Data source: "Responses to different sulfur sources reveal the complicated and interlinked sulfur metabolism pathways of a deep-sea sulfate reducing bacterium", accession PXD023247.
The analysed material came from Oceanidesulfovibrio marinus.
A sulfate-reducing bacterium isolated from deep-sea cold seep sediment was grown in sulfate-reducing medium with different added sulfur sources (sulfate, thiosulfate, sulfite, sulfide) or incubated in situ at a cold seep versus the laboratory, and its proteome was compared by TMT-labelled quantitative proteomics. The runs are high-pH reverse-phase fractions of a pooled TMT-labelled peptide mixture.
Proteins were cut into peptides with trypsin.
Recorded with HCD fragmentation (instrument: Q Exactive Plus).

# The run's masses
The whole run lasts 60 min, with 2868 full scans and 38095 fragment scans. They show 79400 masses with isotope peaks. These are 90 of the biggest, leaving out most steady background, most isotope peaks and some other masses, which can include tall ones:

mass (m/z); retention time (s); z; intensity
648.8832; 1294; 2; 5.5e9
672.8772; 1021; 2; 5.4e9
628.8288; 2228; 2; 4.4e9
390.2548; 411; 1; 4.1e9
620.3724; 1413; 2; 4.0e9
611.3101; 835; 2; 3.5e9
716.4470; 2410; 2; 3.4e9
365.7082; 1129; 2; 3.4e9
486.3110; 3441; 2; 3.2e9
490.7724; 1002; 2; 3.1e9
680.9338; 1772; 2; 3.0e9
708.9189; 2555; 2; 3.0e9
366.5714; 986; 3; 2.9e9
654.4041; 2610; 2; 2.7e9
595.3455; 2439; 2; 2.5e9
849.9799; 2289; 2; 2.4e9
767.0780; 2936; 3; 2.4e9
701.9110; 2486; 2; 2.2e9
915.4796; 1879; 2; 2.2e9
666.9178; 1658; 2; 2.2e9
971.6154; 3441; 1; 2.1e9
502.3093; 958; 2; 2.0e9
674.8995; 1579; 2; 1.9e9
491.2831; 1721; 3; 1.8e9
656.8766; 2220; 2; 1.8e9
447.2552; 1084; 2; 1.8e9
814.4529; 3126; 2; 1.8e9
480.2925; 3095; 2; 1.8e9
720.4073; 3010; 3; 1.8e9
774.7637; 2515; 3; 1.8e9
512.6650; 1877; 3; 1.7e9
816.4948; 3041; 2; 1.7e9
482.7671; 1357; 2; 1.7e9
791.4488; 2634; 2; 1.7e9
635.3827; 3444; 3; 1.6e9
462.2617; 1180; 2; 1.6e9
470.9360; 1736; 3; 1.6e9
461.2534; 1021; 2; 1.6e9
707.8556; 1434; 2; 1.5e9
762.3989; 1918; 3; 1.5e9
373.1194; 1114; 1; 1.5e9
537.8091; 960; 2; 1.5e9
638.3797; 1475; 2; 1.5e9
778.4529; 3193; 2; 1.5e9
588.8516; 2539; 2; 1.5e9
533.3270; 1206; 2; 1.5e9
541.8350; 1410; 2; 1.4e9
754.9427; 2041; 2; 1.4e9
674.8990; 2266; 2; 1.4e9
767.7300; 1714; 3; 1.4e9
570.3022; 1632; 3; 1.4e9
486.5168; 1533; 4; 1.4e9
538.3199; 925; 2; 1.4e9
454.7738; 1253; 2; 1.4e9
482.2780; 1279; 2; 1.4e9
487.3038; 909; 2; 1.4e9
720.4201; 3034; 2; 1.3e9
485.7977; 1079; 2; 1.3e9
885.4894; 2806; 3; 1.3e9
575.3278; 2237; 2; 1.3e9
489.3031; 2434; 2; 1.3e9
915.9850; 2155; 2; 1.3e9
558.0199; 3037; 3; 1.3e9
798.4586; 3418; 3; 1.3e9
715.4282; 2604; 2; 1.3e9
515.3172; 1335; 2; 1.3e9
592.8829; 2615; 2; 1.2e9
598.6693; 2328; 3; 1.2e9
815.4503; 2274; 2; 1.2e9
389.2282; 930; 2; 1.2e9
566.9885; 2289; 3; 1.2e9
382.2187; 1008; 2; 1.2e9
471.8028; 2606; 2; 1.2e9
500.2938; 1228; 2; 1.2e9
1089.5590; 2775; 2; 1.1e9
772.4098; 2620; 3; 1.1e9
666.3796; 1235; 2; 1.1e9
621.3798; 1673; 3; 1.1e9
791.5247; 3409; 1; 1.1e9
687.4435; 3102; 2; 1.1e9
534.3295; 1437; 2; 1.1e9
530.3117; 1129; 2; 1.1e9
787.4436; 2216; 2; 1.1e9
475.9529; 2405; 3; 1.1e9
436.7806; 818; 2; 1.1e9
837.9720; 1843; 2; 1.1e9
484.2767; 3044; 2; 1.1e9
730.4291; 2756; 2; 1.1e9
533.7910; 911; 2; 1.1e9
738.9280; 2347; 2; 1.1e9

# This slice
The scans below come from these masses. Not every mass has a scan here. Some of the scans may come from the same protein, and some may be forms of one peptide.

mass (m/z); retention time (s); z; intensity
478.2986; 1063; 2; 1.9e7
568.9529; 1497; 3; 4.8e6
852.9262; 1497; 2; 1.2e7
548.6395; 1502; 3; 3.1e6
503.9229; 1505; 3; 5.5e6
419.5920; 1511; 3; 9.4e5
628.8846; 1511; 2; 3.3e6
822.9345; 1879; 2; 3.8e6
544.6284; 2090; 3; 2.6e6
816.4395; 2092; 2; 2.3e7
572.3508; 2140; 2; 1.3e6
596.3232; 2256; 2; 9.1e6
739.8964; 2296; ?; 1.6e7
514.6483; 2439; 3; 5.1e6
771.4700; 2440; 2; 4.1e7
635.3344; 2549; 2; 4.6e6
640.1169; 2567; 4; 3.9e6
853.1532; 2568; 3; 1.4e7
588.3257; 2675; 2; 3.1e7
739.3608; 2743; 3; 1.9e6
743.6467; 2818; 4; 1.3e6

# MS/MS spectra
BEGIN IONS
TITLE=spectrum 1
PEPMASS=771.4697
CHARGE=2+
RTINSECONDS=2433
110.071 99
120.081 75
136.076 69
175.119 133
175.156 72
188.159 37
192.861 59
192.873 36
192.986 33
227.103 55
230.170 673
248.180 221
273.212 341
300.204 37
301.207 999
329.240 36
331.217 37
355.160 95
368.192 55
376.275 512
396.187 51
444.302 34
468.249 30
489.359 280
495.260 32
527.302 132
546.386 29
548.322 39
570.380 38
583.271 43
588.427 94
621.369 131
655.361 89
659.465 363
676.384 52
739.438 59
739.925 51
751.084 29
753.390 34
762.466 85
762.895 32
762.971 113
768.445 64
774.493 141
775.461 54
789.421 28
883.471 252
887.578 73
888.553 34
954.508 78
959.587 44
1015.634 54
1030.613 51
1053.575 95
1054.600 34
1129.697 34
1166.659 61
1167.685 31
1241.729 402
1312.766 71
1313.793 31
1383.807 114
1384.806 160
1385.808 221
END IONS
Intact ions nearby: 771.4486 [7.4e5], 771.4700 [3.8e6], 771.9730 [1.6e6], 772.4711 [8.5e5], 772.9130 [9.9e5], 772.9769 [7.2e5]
Rank 1: (+229.16)-APEQLDAVLK(+229.16)
Confidence: confident, 99%
From: 5-methyltetrahydropteroyltriglutamate--homocysteine methyltransferase (metE, A0ABX6NJU3)
Fragment annotation: internal PE = 227.103, cleaved tag = 230.170, a1 = 273.212, b1 = 301.207, internal PEQ = 355.160, y1 = 376.275, y2 = 489.359, b3 = 527.302, internal PEQLD = 583.271, y3 = 588.427, y9^2 = 621.369, b4 = 655.361, y4 = 659.465, parent-H2O^2 = 762.466, parent-H2O^2 13C = 762.971, b5 = 768.445, y5 = 774.493, b6 = 883.471, y6 = 887.578, b7 = 954.508, y7 = 1015.634, b8 = 1053.575, b9 = 1166.659, y9 = 1241.729

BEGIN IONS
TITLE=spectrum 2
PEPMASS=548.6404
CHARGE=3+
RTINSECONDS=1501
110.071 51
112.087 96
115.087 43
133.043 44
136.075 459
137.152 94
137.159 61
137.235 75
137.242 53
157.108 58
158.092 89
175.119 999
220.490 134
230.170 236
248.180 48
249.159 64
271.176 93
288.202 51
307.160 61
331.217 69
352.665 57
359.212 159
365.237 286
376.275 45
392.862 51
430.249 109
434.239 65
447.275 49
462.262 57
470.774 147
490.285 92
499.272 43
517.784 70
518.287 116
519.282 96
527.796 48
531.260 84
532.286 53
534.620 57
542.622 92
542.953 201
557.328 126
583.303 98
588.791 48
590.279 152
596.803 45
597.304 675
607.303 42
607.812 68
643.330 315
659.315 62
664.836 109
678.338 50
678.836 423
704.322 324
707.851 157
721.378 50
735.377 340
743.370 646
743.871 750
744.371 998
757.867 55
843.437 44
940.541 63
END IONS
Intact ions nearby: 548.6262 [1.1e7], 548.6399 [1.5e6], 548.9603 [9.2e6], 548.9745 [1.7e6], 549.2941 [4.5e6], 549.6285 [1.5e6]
Rank 1: (+229.16)-GEDQLAIRPYPR
Confidence: possible, 55%
Next best: another sequence or form - possible, 45%
From: GNAT family N-acetyltransferase (DQK91_03070, A0A6P1ZJA2), if the peptide is right
Fragment annotation: R-NH3 immonium = 112.087, Y immonium = 136.075, y1-H2O = 157.108, y1-NH3 = 158.092, y1 = 175.119, cleaved tag = 230.170, b3 = 531.260, y4 = 532.286, y9^2 = 557.328, b4 = 659.315, b6 = 843.437

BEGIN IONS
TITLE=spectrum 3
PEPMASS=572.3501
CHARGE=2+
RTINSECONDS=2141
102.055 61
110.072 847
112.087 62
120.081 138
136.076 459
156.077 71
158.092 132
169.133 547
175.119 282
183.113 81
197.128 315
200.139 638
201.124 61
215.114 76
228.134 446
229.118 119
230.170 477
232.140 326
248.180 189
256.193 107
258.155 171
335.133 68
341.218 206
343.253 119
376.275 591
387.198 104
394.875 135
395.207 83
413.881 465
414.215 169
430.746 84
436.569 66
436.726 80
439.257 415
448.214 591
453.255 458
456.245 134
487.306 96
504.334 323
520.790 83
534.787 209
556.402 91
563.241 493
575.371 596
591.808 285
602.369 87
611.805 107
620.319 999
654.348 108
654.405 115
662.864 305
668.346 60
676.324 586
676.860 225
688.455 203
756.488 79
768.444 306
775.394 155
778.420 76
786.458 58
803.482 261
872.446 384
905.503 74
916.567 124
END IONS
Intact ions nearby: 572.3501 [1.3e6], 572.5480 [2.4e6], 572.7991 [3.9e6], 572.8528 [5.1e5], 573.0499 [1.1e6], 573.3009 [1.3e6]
Rank 1: NLLDIAQK(+229.16)
Confidence: confident, 99%
From: GNAT family N-acetyltransferase (DQK91_03070, A0A6P1ZJA2)
Fragment annotation: a2 = 200.139, b2 = 228.134, cleaved tag = 230.170, b3 = 341.218, y1 = 376.275, b4 = 456.245, y2-NH3 = 487.306, y2 = 504.334, y3 = 575.371, y4 = 688.455, y5-NH3 = 786.458, y5 = 803.482, y6 = 916.567

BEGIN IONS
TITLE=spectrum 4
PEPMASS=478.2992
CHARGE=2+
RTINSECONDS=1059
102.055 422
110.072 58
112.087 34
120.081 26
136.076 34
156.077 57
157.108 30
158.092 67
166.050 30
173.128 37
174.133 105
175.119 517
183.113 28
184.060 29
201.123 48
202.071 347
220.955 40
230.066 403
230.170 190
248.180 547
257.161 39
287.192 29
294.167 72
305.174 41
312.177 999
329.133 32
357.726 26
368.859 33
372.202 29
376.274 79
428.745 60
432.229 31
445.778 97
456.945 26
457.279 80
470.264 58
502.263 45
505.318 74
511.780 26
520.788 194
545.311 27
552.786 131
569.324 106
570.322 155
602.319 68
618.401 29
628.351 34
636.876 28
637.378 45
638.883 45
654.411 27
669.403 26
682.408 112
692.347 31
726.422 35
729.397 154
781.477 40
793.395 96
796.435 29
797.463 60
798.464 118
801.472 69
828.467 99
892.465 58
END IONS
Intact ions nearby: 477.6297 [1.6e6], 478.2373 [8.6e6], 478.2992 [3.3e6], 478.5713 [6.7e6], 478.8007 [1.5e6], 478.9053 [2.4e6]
Rank 1: (+229.16)-GPQGLVR
Confidence: possible, 40%
Next best: another sequence or form - possible, 60%
From: YbbR-like domain-containing protein (E8L03_06285, A0ABX6NE08), if the peptide is right
Fragment annotation: R-NH3 immonium = 112.087, y1-H2O = 157.108, y1-NH3 = 158.092, y1 = 175.119, cleaved tag = 230.170, y2-NH3 = 257.161, b1 = 287.192, b4 = 569.324, a5 = 654.411, y6 = 669.403, b5 = 682.408, b6 = 781.477

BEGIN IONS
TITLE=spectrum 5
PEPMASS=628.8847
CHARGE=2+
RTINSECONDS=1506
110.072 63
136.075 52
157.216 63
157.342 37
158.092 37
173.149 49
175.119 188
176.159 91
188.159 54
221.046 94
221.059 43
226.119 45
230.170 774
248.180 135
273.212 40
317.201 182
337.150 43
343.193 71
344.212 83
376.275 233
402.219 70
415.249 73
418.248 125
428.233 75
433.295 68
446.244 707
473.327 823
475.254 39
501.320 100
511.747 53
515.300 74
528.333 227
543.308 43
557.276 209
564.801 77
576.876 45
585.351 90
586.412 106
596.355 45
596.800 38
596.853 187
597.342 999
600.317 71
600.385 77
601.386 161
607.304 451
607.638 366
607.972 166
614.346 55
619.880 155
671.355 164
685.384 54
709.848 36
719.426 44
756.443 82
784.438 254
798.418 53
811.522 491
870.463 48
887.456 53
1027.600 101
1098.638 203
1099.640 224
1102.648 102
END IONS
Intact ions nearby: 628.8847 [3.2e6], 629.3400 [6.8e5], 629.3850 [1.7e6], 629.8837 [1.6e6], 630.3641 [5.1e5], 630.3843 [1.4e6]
Rank 1: (+229.16)-SEPQLPK(+229.16)
Confidence: confident, 99%
From: AzlC family ABC transporter permease (DQK91_15670, A0A6P1ZDB1)
Fragment annotation: cleaved tag = 230.170, b1 = 317.201, y1 = 376.275, a2 = 418.248, b2-H2O = 428.233, b2 = 446.244, y2 = 473.327, a3 = 515.300, y3 = 586.412, parent-H2O^2 = 619.880, b4 = 671.355, a5 = 756.443, b5 = 784.438, y5 = 811.522

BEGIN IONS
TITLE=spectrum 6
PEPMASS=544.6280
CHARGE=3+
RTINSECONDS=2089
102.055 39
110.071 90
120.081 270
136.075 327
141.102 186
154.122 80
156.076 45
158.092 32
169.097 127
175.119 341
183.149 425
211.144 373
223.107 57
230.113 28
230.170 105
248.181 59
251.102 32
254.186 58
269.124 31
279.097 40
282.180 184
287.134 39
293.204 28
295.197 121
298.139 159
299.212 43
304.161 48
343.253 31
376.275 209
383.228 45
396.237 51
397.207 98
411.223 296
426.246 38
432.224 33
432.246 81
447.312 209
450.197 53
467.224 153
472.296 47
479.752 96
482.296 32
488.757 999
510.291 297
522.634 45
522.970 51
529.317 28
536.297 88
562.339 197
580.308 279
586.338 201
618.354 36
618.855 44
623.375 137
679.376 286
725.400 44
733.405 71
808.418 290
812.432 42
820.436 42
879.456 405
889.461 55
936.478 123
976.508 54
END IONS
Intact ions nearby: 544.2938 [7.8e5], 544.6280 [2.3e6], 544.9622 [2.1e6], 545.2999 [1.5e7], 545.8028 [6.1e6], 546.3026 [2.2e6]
Rank 1: (+229.16)-LENFSSYDAK(+229.16)
Confidence: confident, 99%
From: YbbR-like domain-containing protein (E8L03_06285, A0ABX6NE08)
Fragment annotation: E immonium = 102.055, F immonium = 120.081, Y immonium = 136.075, cleaved tag = 230.170, b1 = 343.253, y1 = 376.275, y2 = 447.312, b2 = 472.296, y3 = 562.339, b3 = 586.338, y4 = 725.400, b4 = 733.405, y5 = 812.432, b5 = 820.436, b6-H2O = 889.461

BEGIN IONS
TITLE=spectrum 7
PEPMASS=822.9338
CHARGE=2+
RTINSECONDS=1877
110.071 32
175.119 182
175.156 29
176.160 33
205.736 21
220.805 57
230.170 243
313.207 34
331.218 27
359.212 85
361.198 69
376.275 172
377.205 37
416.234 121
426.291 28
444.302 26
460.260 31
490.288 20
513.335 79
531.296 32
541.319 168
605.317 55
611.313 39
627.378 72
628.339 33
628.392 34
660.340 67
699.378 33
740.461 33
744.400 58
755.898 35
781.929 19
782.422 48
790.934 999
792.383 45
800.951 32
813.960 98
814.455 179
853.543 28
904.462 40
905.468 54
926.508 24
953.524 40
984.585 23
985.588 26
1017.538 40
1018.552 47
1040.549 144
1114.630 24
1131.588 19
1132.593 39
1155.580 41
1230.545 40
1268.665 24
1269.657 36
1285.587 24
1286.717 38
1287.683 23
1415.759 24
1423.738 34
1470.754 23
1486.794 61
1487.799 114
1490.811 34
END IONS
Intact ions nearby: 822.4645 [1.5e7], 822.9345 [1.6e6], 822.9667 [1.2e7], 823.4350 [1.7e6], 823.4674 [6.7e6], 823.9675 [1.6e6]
Rank 1: no peptide assigned

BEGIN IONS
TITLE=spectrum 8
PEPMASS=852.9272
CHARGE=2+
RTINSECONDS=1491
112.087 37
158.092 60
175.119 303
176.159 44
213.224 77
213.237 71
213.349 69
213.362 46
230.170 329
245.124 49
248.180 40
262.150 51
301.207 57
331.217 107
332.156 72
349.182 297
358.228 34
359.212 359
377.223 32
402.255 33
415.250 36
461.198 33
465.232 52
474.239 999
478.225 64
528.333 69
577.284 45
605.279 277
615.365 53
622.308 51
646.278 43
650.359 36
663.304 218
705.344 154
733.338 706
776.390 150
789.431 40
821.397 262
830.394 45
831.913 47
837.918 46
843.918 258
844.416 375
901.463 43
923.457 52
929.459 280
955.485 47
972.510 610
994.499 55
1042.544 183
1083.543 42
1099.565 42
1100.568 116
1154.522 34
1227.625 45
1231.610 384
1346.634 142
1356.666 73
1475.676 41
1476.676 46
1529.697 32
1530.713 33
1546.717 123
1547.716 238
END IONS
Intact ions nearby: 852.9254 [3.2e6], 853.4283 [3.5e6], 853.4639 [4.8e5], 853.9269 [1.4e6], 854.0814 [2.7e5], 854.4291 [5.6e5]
Rank 1: (+229.16)-EDMQPVLGQESSR
Confidence: confident, 99%
From: GNAT family N-acetyltransferase (DQK91_03070, A0A6P1ZJA2)
Fragment annotation: R-NH3 immonium = 112.087, y1-NH3 = 158.092, y1 = 175.119, cleaved tag = 230.170, y2-NH3 = 245.124, y2 = 262.150, a1 = 331.217, y6^2 = 332.156, y3 = 349.182, b1 = 359.212, y4-NH3 = 461.198, b2 = 474.239, y4 = 478.225, a3 = 577.284, b3 = 605.279, y6-NH3 = 646.278, y6 = 663.304, a4 = 705.344, b4 = 733.338, y7 = 776.390, b5 = 830.394, parent-H2O^2 = 843.918, parent-NH3^2 = 844.416, a6 = 901.463, b6 = 929.459, y9-NH3 = 955.485, y9 = 972.510, b7 = 1042.544, y10-NH3 = 1083.543, b8 = 1099.565, y10 = 1100.568, b9 = 1227.625, y11 = 1231.610, y12 = 1346.634, b10 = 1356.666

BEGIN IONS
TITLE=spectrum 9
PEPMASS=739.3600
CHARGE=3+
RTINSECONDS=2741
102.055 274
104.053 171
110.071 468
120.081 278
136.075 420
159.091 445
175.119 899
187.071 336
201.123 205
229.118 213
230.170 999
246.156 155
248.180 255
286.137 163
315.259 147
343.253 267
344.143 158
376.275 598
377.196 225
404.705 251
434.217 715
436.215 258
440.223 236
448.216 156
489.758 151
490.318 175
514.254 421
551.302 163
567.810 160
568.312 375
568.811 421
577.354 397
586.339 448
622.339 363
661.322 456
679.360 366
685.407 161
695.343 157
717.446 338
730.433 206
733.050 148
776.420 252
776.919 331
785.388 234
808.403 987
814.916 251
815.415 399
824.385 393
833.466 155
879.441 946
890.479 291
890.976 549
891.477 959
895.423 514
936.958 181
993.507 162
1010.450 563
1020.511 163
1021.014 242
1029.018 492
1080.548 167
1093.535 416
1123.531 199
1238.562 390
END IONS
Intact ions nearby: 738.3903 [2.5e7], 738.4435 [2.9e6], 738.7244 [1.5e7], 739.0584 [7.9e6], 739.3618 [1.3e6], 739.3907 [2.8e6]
Rank 1: (+229.16)-YGTAGEAVDLDAYFHMAR
Confidence: confident, 99%
From: 5-methyltetrahydropteroyltriglutamate--homocysteine methyltransferase (metE, A0ABX6NJU3)
Fragment annotation: E immonium = 102.055, M immonium = 104.053, H immonium = 110.071, F immonium = 120.081, Y immonium = 136.075, y1 = 175.119, cleaved tag = 230.170, y2 = 246.156, internal AVD = 286.137, internal DLD = 344.143, y3 = 377.196, y7^2 = 448.216, y4 = 514.254, b3 = 551.302, b4 = 622.339, y5 = 661.322, b5 = 679.360, b6 = 808.403, y6 = 824.385, b7 = 879.441, y7 = 895.423, y8 = 1010.450, b9 = 1093.535, y9 = 1123.531, y10 = 1238.562

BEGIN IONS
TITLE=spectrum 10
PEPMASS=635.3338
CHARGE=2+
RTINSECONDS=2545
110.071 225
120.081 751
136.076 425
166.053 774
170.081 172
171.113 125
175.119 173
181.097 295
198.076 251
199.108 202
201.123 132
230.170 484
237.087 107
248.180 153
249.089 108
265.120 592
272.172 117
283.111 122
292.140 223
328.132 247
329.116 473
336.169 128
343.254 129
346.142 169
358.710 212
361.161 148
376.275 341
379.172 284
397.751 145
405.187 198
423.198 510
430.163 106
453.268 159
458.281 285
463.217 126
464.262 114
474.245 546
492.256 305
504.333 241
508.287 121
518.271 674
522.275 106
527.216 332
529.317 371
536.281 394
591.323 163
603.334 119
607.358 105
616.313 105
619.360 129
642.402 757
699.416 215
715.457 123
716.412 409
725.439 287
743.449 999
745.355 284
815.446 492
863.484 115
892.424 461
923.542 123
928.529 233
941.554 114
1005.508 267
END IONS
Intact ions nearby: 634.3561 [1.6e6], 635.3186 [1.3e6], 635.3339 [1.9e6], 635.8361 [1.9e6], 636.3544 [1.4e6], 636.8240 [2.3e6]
Rank 1: (+229.16)-IDALTPTM(+15.99)Y
Confidence: confident, 99%
From: 5-methyltetrahydropteroyltriglutamate--homocysteine methyltransferase (metE, A0ABX6NJU3)
Fragment annotation: Y immonium = 136.076, cleaved tag = 230.170, y2-CH4SO = 265.120, internal PTM(+15.99)-H2O = 328.132, y2 = 329.116, b1 = 343.254, internal PTM(+15.99) = 346.142, y3 = 430.163, b2 = 458.281, y4-CH4SO = 463.217, y4 = 527.216, b3 = 529.317, parent-CH4SO^2 = 603.334, b4 = 642.402, a5 = 715.457, b5-H2O = 725.439, b5 = 743.449, b7-H2O = 923.542, b7 = 941.554

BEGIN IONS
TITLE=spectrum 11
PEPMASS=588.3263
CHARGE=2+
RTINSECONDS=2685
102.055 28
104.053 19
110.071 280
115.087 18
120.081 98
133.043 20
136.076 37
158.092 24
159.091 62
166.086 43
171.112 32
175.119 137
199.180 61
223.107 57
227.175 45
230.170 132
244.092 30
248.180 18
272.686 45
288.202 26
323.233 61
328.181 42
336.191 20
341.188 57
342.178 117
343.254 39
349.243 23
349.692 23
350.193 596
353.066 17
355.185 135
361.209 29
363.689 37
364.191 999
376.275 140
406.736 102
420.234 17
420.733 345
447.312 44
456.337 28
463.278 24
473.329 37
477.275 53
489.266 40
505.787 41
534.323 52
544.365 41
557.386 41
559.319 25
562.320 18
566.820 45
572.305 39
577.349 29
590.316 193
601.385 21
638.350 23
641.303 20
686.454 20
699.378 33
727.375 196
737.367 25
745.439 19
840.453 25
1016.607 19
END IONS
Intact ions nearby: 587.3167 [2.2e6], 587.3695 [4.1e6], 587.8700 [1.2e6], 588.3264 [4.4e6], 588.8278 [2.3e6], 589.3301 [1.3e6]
Rank 1: (+229.16)-MQTHLLGF
Confidence: confident, 99%
From: 5-methyltetrahydropteroyltriglutamate--homocysteine methyltransferase (metE, A0ABX6NJU3)
Fragment annotation: M immonium = 104.053, H immonium = 110.071, F immonium = 120.081, y1 = 166.086, internal LG = 171.112, internal LL-CO = 199.180, y2 = 223.107, internal LL = 227.175, cleaved tag = 230.170, y3 = 336.191, b4-H2O^2 = 355.185, b1 = 361.209, b4^2 = 364.191, b5^2 = 420.733, b6^2 = 477.275, b2 = 489.266, b7^2 = 505.787, a3 = 562.320, b3-H2O = 572.305, b3 = 590.316, a4 = 699.378, b4 = 727.375, b5 = 840.453

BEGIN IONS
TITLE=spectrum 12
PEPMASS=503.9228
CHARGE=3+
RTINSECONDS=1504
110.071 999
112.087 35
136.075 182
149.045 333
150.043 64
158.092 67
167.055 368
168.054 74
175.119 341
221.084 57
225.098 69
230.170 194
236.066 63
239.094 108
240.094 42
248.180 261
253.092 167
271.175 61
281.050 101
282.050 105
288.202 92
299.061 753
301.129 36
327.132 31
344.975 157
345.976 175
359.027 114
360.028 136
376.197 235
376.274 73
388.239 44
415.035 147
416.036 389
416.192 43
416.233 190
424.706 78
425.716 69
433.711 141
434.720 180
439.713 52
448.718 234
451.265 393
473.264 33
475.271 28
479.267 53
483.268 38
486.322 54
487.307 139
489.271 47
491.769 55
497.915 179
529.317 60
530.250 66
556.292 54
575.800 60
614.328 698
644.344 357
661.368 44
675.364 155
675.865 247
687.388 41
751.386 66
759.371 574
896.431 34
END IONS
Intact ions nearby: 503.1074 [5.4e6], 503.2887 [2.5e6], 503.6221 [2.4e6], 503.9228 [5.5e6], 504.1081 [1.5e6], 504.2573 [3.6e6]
Rank 1: (+229.16)-GELDDHYYLR
Confidence: confident, 99%
From: YbbR-like domain-containing protein (E8L03_06285, A0ABX6NE08)
Fragment annotation: H immonium = 110.071, R-NH3 immonium = 112.087, Y immonium = 136.075, y1-NH3 = 158.092, y1 = 175.119, internal DH-CO = 225.098, cleaved tag = 230.170, internal DH = 253.092, y2-NH3 = 271.175, y2 = 288.202, internal HY = 301.129, internal YY = 327.132, y5^2 = 376.197, a2 = 388.239, b2 = 416.233, y6-H2O^2 = 424.706, y6^2 = 433.711, b6-H2O^2 = 439.713, b6^2 = 448.718, y3 = 451.265, parent-H2O^3 = 497.915, b3 = 529.317, b7^2 = 530.250, y4 = 614.328, b4 = 644.344, y5 = 751.386, b5 = 759.371, b6 = 896.431

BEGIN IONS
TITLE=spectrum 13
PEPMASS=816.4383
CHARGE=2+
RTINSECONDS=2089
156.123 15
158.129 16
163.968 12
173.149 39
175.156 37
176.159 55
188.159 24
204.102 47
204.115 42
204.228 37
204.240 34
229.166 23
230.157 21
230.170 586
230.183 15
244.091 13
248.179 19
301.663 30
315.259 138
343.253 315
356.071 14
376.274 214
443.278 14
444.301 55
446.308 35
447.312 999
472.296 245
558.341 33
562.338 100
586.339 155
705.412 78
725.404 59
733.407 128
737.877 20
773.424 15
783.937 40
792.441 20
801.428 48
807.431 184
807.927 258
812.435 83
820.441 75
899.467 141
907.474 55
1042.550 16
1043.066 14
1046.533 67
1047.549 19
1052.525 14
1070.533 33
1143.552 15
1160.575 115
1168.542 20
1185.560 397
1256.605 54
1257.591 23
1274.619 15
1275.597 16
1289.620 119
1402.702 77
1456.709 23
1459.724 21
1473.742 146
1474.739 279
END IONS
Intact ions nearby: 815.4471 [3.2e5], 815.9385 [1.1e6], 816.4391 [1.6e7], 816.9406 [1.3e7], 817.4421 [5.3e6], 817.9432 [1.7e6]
The same neutral mass as scan 6, at another charge and at about the same time. Shared peaks include that scan's b3, b4, b5, y1, y2, y3, y4 and y5.
Rank 1: (+229.16)-LENFSSYDAK(+229.16)
Confidence: confident, 99%
From: YbbR-like domain-containing protein (E8L03_06285, A0ABX6NE08)
Fragment annotation: cleaved tag = 230.170, internal EN = 244.091, a1 = 315.259, b1 = 343.253, y1 = 376.274, a2 = 444.301, y2 = 447.312, b2 = 472.296, a3 = 558.341, y3 = 562.338, b3 = 586.339, a4 = 705.412, y4 = 725.404, b4 = 733.407, a5 = 792.441, parent-H2O^2 = 807.431, parent-NH3^2 = 807.927, y5 = 812.435, b5 = 820.441, y6 = 899.467, b6 = 907.474, y7 = 1046.533, b7-H2O = 1052.525, b7 = 1070.533, y8-NH3 = 1143.552, y8 = 1160.575, b8-NH3 = 1168.542, b8 = 1185.560, b9 = 1256.605, y9 = 1289.620

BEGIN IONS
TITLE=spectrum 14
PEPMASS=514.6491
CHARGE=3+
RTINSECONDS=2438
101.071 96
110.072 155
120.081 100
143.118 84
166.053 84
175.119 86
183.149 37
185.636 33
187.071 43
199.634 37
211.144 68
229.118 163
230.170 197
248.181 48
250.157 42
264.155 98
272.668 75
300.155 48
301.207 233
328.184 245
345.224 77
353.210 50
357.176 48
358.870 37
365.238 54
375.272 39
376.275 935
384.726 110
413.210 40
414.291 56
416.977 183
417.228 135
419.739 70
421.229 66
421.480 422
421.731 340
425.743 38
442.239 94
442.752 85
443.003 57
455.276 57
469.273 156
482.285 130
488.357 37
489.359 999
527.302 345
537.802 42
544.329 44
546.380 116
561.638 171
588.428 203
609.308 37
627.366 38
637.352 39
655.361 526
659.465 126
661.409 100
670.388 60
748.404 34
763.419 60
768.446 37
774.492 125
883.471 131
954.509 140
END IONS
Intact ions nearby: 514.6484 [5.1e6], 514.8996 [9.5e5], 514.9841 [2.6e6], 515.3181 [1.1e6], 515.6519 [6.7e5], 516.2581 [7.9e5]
The same neutral mass as scan 1, in a different charge state and at about the same time. Shared peaks include scan 1's b5, b6, b7, y1, y2, y3, y4 and y5.
Rank 1: (+229.16)-APEQLDAVLK(+229.16)
Confidence: confident, 99%
From: 5-methyltetrahydropteroyltriglutamate--homocysteine methyltransferase (metE, A0ABX6NJU3)
Fragment annotation: Q immonium = 101.071, internal DA = 187.071, internal LD = 229.118, cleaved tag = 230.170, internal LDA = 300.155, b1 = 301.207, internal QLD = 357.176, y1 = 376.275, y2 = 489.359, b3 = 527.302, y3 = 588.428, a4 = 627.366, b4-H2O = 637.352, b4 = 655.361, y4 = 659.465, b5 = 768.446, y5 = 774.492, b6 = 883.471, b7 = 954.509

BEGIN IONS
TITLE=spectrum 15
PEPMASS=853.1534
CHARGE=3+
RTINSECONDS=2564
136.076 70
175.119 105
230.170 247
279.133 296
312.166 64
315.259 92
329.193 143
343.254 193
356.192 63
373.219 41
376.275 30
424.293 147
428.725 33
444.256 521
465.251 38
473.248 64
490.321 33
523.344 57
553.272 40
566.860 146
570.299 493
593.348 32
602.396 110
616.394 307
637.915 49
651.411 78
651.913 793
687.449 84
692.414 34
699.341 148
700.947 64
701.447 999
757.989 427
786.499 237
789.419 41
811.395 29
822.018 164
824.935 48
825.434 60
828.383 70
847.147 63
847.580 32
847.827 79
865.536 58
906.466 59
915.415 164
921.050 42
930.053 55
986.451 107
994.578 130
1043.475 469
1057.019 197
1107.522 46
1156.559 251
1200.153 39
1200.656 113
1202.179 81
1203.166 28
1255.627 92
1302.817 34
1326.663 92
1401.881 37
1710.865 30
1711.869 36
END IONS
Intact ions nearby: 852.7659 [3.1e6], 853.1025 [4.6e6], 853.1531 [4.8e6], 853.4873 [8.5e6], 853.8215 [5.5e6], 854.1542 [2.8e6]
Rank 1: (+229.16)-LFK(+229.16)PTSVAVIGASEEPGSPGR
Confidence: confident, 99%
From: GNAT family N-acetyltransferase (DQK91_03070, A0A6P1ZJA2)
Fragment annotation: y1 = 175.119, cleaved tag = 230.170, y3-NH3 = 312.166, a1 = 315.259, y3 = 329.193, b1 = 343.254, b3^2 = 424.293, y5 = 473.248, b2 = 490.321, b5^2 = 523.344, y6-NH3 = 553.272, b6^2 = 566.860, y6 = 570.299, b7^2 = 616.394, b8^2 = 651.913, y7 = 699.341, b9^2 = 701.447, b10^2 = 757.989, b11^2 = 786.499, b12^2 = 822.018, y8 = 828.383, parent-H2O^3 = 847.147, b3 = 847.580, b13^2 = 865.536, y9 = 915.415, b14-H2O^2 = 921.050, b14^2 = 930.053, y10 = 986.451, b15^2 = 994.578, y11 = 1043.475, y12 = 1156.559, y13 = 1255.627, b8 = 1302.817, y14 = 1326.663, b9 = 1401.881, y18 = 1710.865, y18 13C = 1711.869

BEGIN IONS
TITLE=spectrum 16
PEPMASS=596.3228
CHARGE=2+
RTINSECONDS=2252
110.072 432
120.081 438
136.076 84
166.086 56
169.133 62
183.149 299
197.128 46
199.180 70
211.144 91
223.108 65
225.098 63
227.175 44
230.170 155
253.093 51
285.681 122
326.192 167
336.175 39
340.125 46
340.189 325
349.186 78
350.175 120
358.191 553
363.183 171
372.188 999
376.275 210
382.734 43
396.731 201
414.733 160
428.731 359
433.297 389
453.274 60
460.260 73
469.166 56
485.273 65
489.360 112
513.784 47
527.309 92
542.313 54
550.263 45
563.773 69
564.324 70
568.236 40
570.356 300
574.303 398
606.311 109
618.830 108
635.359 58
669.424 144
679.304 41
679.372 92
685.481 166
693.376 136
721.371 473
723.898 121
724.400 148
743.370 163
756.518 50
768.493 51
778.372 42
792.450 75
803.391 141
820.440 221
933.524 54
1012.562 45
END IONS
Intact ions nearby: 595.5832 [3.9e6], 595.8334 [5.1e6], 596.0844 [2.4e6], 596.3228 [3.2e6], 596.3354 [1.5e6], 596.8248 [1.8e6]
Relative to scan 11, this peptide measures about 15.99 Da heavier. Recurring here: scan 11's y1 and y2. Moved by the same mass, divided by the ion's charge: that scan's b3 to 606.311, b4 to 743.370, b4^2 to 372.188, b5^2 to 428.731, b6^2 to 485.273.
Rank 1: (+229.16)-M(+15.99)QTHLLGF
Confidence: probable, 95%
From: 5-methyltetrahydropteroyltriglutamate--homocysteine methyltransferase (metE, A0ABX6NJU3)
Fragment annotation: H immonium = 110.072, F immonium = 120.081, y1 = 166.086, y2 = 223.108, cleaved tag = 230.170, b4-H2O^2 = 363.183, b4^2 = 372.188, b5^2 = 428.731, b6^2 = 485.273, b7^2 = 513.784, b3-CH4SO = 542.313, parent-CH4SO^2 = 564.324, b3 = 606.311, b4-CH4SO = 679.372, b4 = 743.370, b5-CH4SO = 792.450

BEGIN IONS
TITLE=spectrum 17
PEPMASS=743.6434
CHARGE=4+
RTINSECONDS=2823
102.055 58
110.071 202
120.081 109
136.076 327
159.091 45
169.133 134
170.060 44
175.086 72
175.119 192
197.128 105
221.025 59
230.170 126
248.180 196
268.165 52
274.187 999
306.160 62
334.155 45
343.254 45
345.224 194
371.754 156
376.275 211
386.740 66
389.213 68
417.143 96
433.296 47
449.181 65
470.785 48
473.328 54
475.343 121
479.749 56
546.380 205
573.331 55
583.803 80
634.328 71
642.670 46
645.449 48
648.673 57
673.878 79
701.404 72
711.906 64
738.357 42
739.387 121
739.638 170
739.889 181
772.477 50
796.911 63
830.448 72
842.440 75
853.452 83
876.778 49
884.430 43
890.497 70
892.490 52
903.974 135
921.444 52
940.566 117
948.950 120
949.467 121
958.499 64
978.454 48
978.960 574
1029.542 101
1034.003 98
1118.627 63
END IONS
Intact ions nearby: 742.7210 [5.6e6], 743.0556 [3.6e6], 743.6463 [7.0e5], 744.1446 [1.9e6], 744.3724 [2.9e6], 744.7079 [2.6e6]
Rank 1: (+229.16)-LVSDMDGADGAVHAAQEIGYPVAVK(+229.16)
Confidence: probable, 90%
From: GNAT family N-acetyltransferase (DQK91_03070, A0A6P1ZJA2)
Fragment annotation: E immonium = 102.055, H immonium = 110.071, Y immonium = 136.076, cleaved tag = 230.170, internal PVA = 268.165, b1 = 343.254, y5^2 = 371.754, y1 = 376.275, y2 = 475.343, y3 = 546.380, y4 = 645.449, parent-NH3^4 = 739.387, parent-NH3^4 13C = 739.638, parent-NH3^4 13C2 = 739.889, b16^2 = 884.430, b17^2 = 948.950, b19^2 = 1034.003

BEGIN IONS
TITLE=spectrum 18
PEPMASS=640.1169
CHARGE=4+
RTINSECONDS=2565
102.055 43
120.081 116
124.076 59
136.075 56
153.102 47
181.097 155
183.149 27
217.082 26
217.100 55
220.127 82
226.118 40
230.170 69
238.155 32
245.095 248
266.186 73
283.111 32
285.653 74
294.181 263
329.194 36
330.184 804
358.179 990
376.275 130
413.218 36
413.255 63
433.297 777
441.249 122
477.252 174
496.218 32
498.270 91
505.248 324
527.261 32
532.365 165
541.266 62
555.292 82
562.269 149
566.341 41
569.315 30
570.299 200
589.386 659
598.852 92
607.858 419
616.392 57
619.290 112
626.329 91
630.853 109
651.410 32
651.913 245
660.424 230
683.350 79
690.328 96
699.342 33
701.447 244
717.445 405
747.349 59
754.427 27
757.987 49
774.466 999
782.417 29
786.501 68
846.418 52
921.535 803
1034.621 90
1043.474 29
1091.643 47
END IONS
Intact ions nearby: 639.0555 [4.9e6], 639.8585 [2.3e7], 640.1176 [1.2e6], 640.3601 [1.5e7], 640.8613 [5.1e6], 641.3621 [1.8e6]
Same neutral mass as scan 15, in a different charge state and at about the same time. The peaks in common include scan 15's b8^2, b9^2, b10^2, b11^2, y3, y6, y7 and y11.
Rank 1: (+229.16)-LFK(+229.16)PTSVAVIGASEEPGSPGR
Confidence: probable, 90%
From: GNAT family N-acetyltransferase (DQK91_03070, A0A6P1ZJA2)
Fragment annotation: E immonium = 102.055, F immonium = 120.081, cleaved tag = 230.170, y6^2 = 285.653, y3 = 329.194, y6 = 570.299, b7^2 = 616.392, b8^2 = 651.913, y7 = 699.342, b9^2 = 701.447, b10^2 = 757.987, b11^2 = 786.501, b14-NH3^2 = 921.535, y11 = 1043.474

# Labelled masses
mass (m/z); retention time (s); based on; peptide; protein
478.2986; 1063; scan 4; (+229.16)-GPQGLVR (only a guess); YbbR-like domain-containing protein (A0ABX6NE08), if the peptide is right
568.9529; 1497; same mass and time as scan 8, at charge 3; (+229.16)-EDMQPVLGQESSR; GNAT family N-acetyltransferase (A0A6P1ZJA2)
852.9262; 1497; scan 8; (+229.16)-EDMQPVLGQESSR; GNAT family N-acetyltransferase (A0A6P1ZJA2)
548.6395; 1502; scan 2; (+229.16)-GEDQLAIRPYPR (uncertain); GNAT family N-acetyltransferase (A0A6P1ZJA2), if the peptide is right
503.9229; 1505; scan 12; (+229.16)-GELDDHYYLR; YbbR-like domain-containing protein (A0ABX6NE08)
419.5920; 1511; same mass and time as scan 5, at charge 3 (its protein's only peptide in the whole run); (+229.16)-SEPQLPK(+229.16); AzlC family ABC transporter permease (A0A6P1ZDB1) (rests on one peptide)
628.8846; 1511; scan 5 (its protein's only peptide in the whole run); (+229.16)-SEPQLPK(+229.16); AzlC family ABC transporter permease (A0A6P1ZDB1) (rests on one peptide)
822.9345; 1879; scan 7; not assigned; -
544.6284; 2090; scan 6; (+229.16)-LENFSSYDAK(+229.16); YbbR-like domain-containing protein (A0ABX6NE08)
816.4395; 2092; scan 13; (+229.16)-LENFSSYDAK(+229.16); YbbR-like domain-containing protein (A0ABX6NE08)
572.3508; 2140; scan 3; NLLDIAQK(+229.16); GNAT family N-acetyltransferase (A0A6P1ZJA2)
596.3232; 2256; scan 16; (+229.16)-M(+15.99)QTHLLGF; metE
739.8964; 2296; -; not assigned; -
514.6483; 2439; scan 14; (+229.16)-APEQLDAVLK(+229.16); metE
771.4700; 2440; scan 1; (+229.16)-APEQLDAVLK(+229.16); metE
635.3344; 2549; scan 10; (+229.16)-IDALTPTM(+15.99)Y; metE
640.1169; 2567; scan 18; (+229.16)-LFK(+229.16)PTSVAVIGASEEPGSPGR; GNAT family N-acetyltransferase (A0A6P1ZJA2)
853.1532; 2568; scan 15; (+229.16)-LFK(+229.16)PTSVAVIGASEEPGSPGR; GNAT family N-acetyltransferase (A0A6P1ZJA2)
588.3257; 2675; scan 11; (+229.16)-MQTHLLGF; metE
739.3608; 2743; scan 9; (+229.16)-YGTAGEAVDLDAYFHMAR; metE
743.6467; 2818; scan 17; (+229.16)-LVSDMDGADGAVHAAQEIGYPVAVK(+229.16); GNAT family N-acetyltransferase (A0A6P1ZJA2)

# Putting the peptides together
- Scans 1, 9, 10, 11, 14 and 16: 4 peptides of 5-methyltetrahydropteroyltriglutamate--homocysteine methyltransferase (metE, A0ABX6NJU3). These scans cover residues 1-8, 82-99, 265-274 and 402-410 of its 762 residues.
- Scans 3, 8, 15, 17 and 18: 4 peptides of GNAT family N-acetyltransferase (DQK91_03070, A0A6P1ZJA2). These scans cover residues 9-29, 49-61, 118-125 and 512-536 of its 905 residues. Scan 2 may belong here too.
- Scans 6, 12 and 13: 2 peptides of YbbR-like domain-containing protein (E8L03_06285, A0ABX6NE08). These scans cover residues 133-142 and 222-231 of its 323 residues. Scan 4 may belong here too.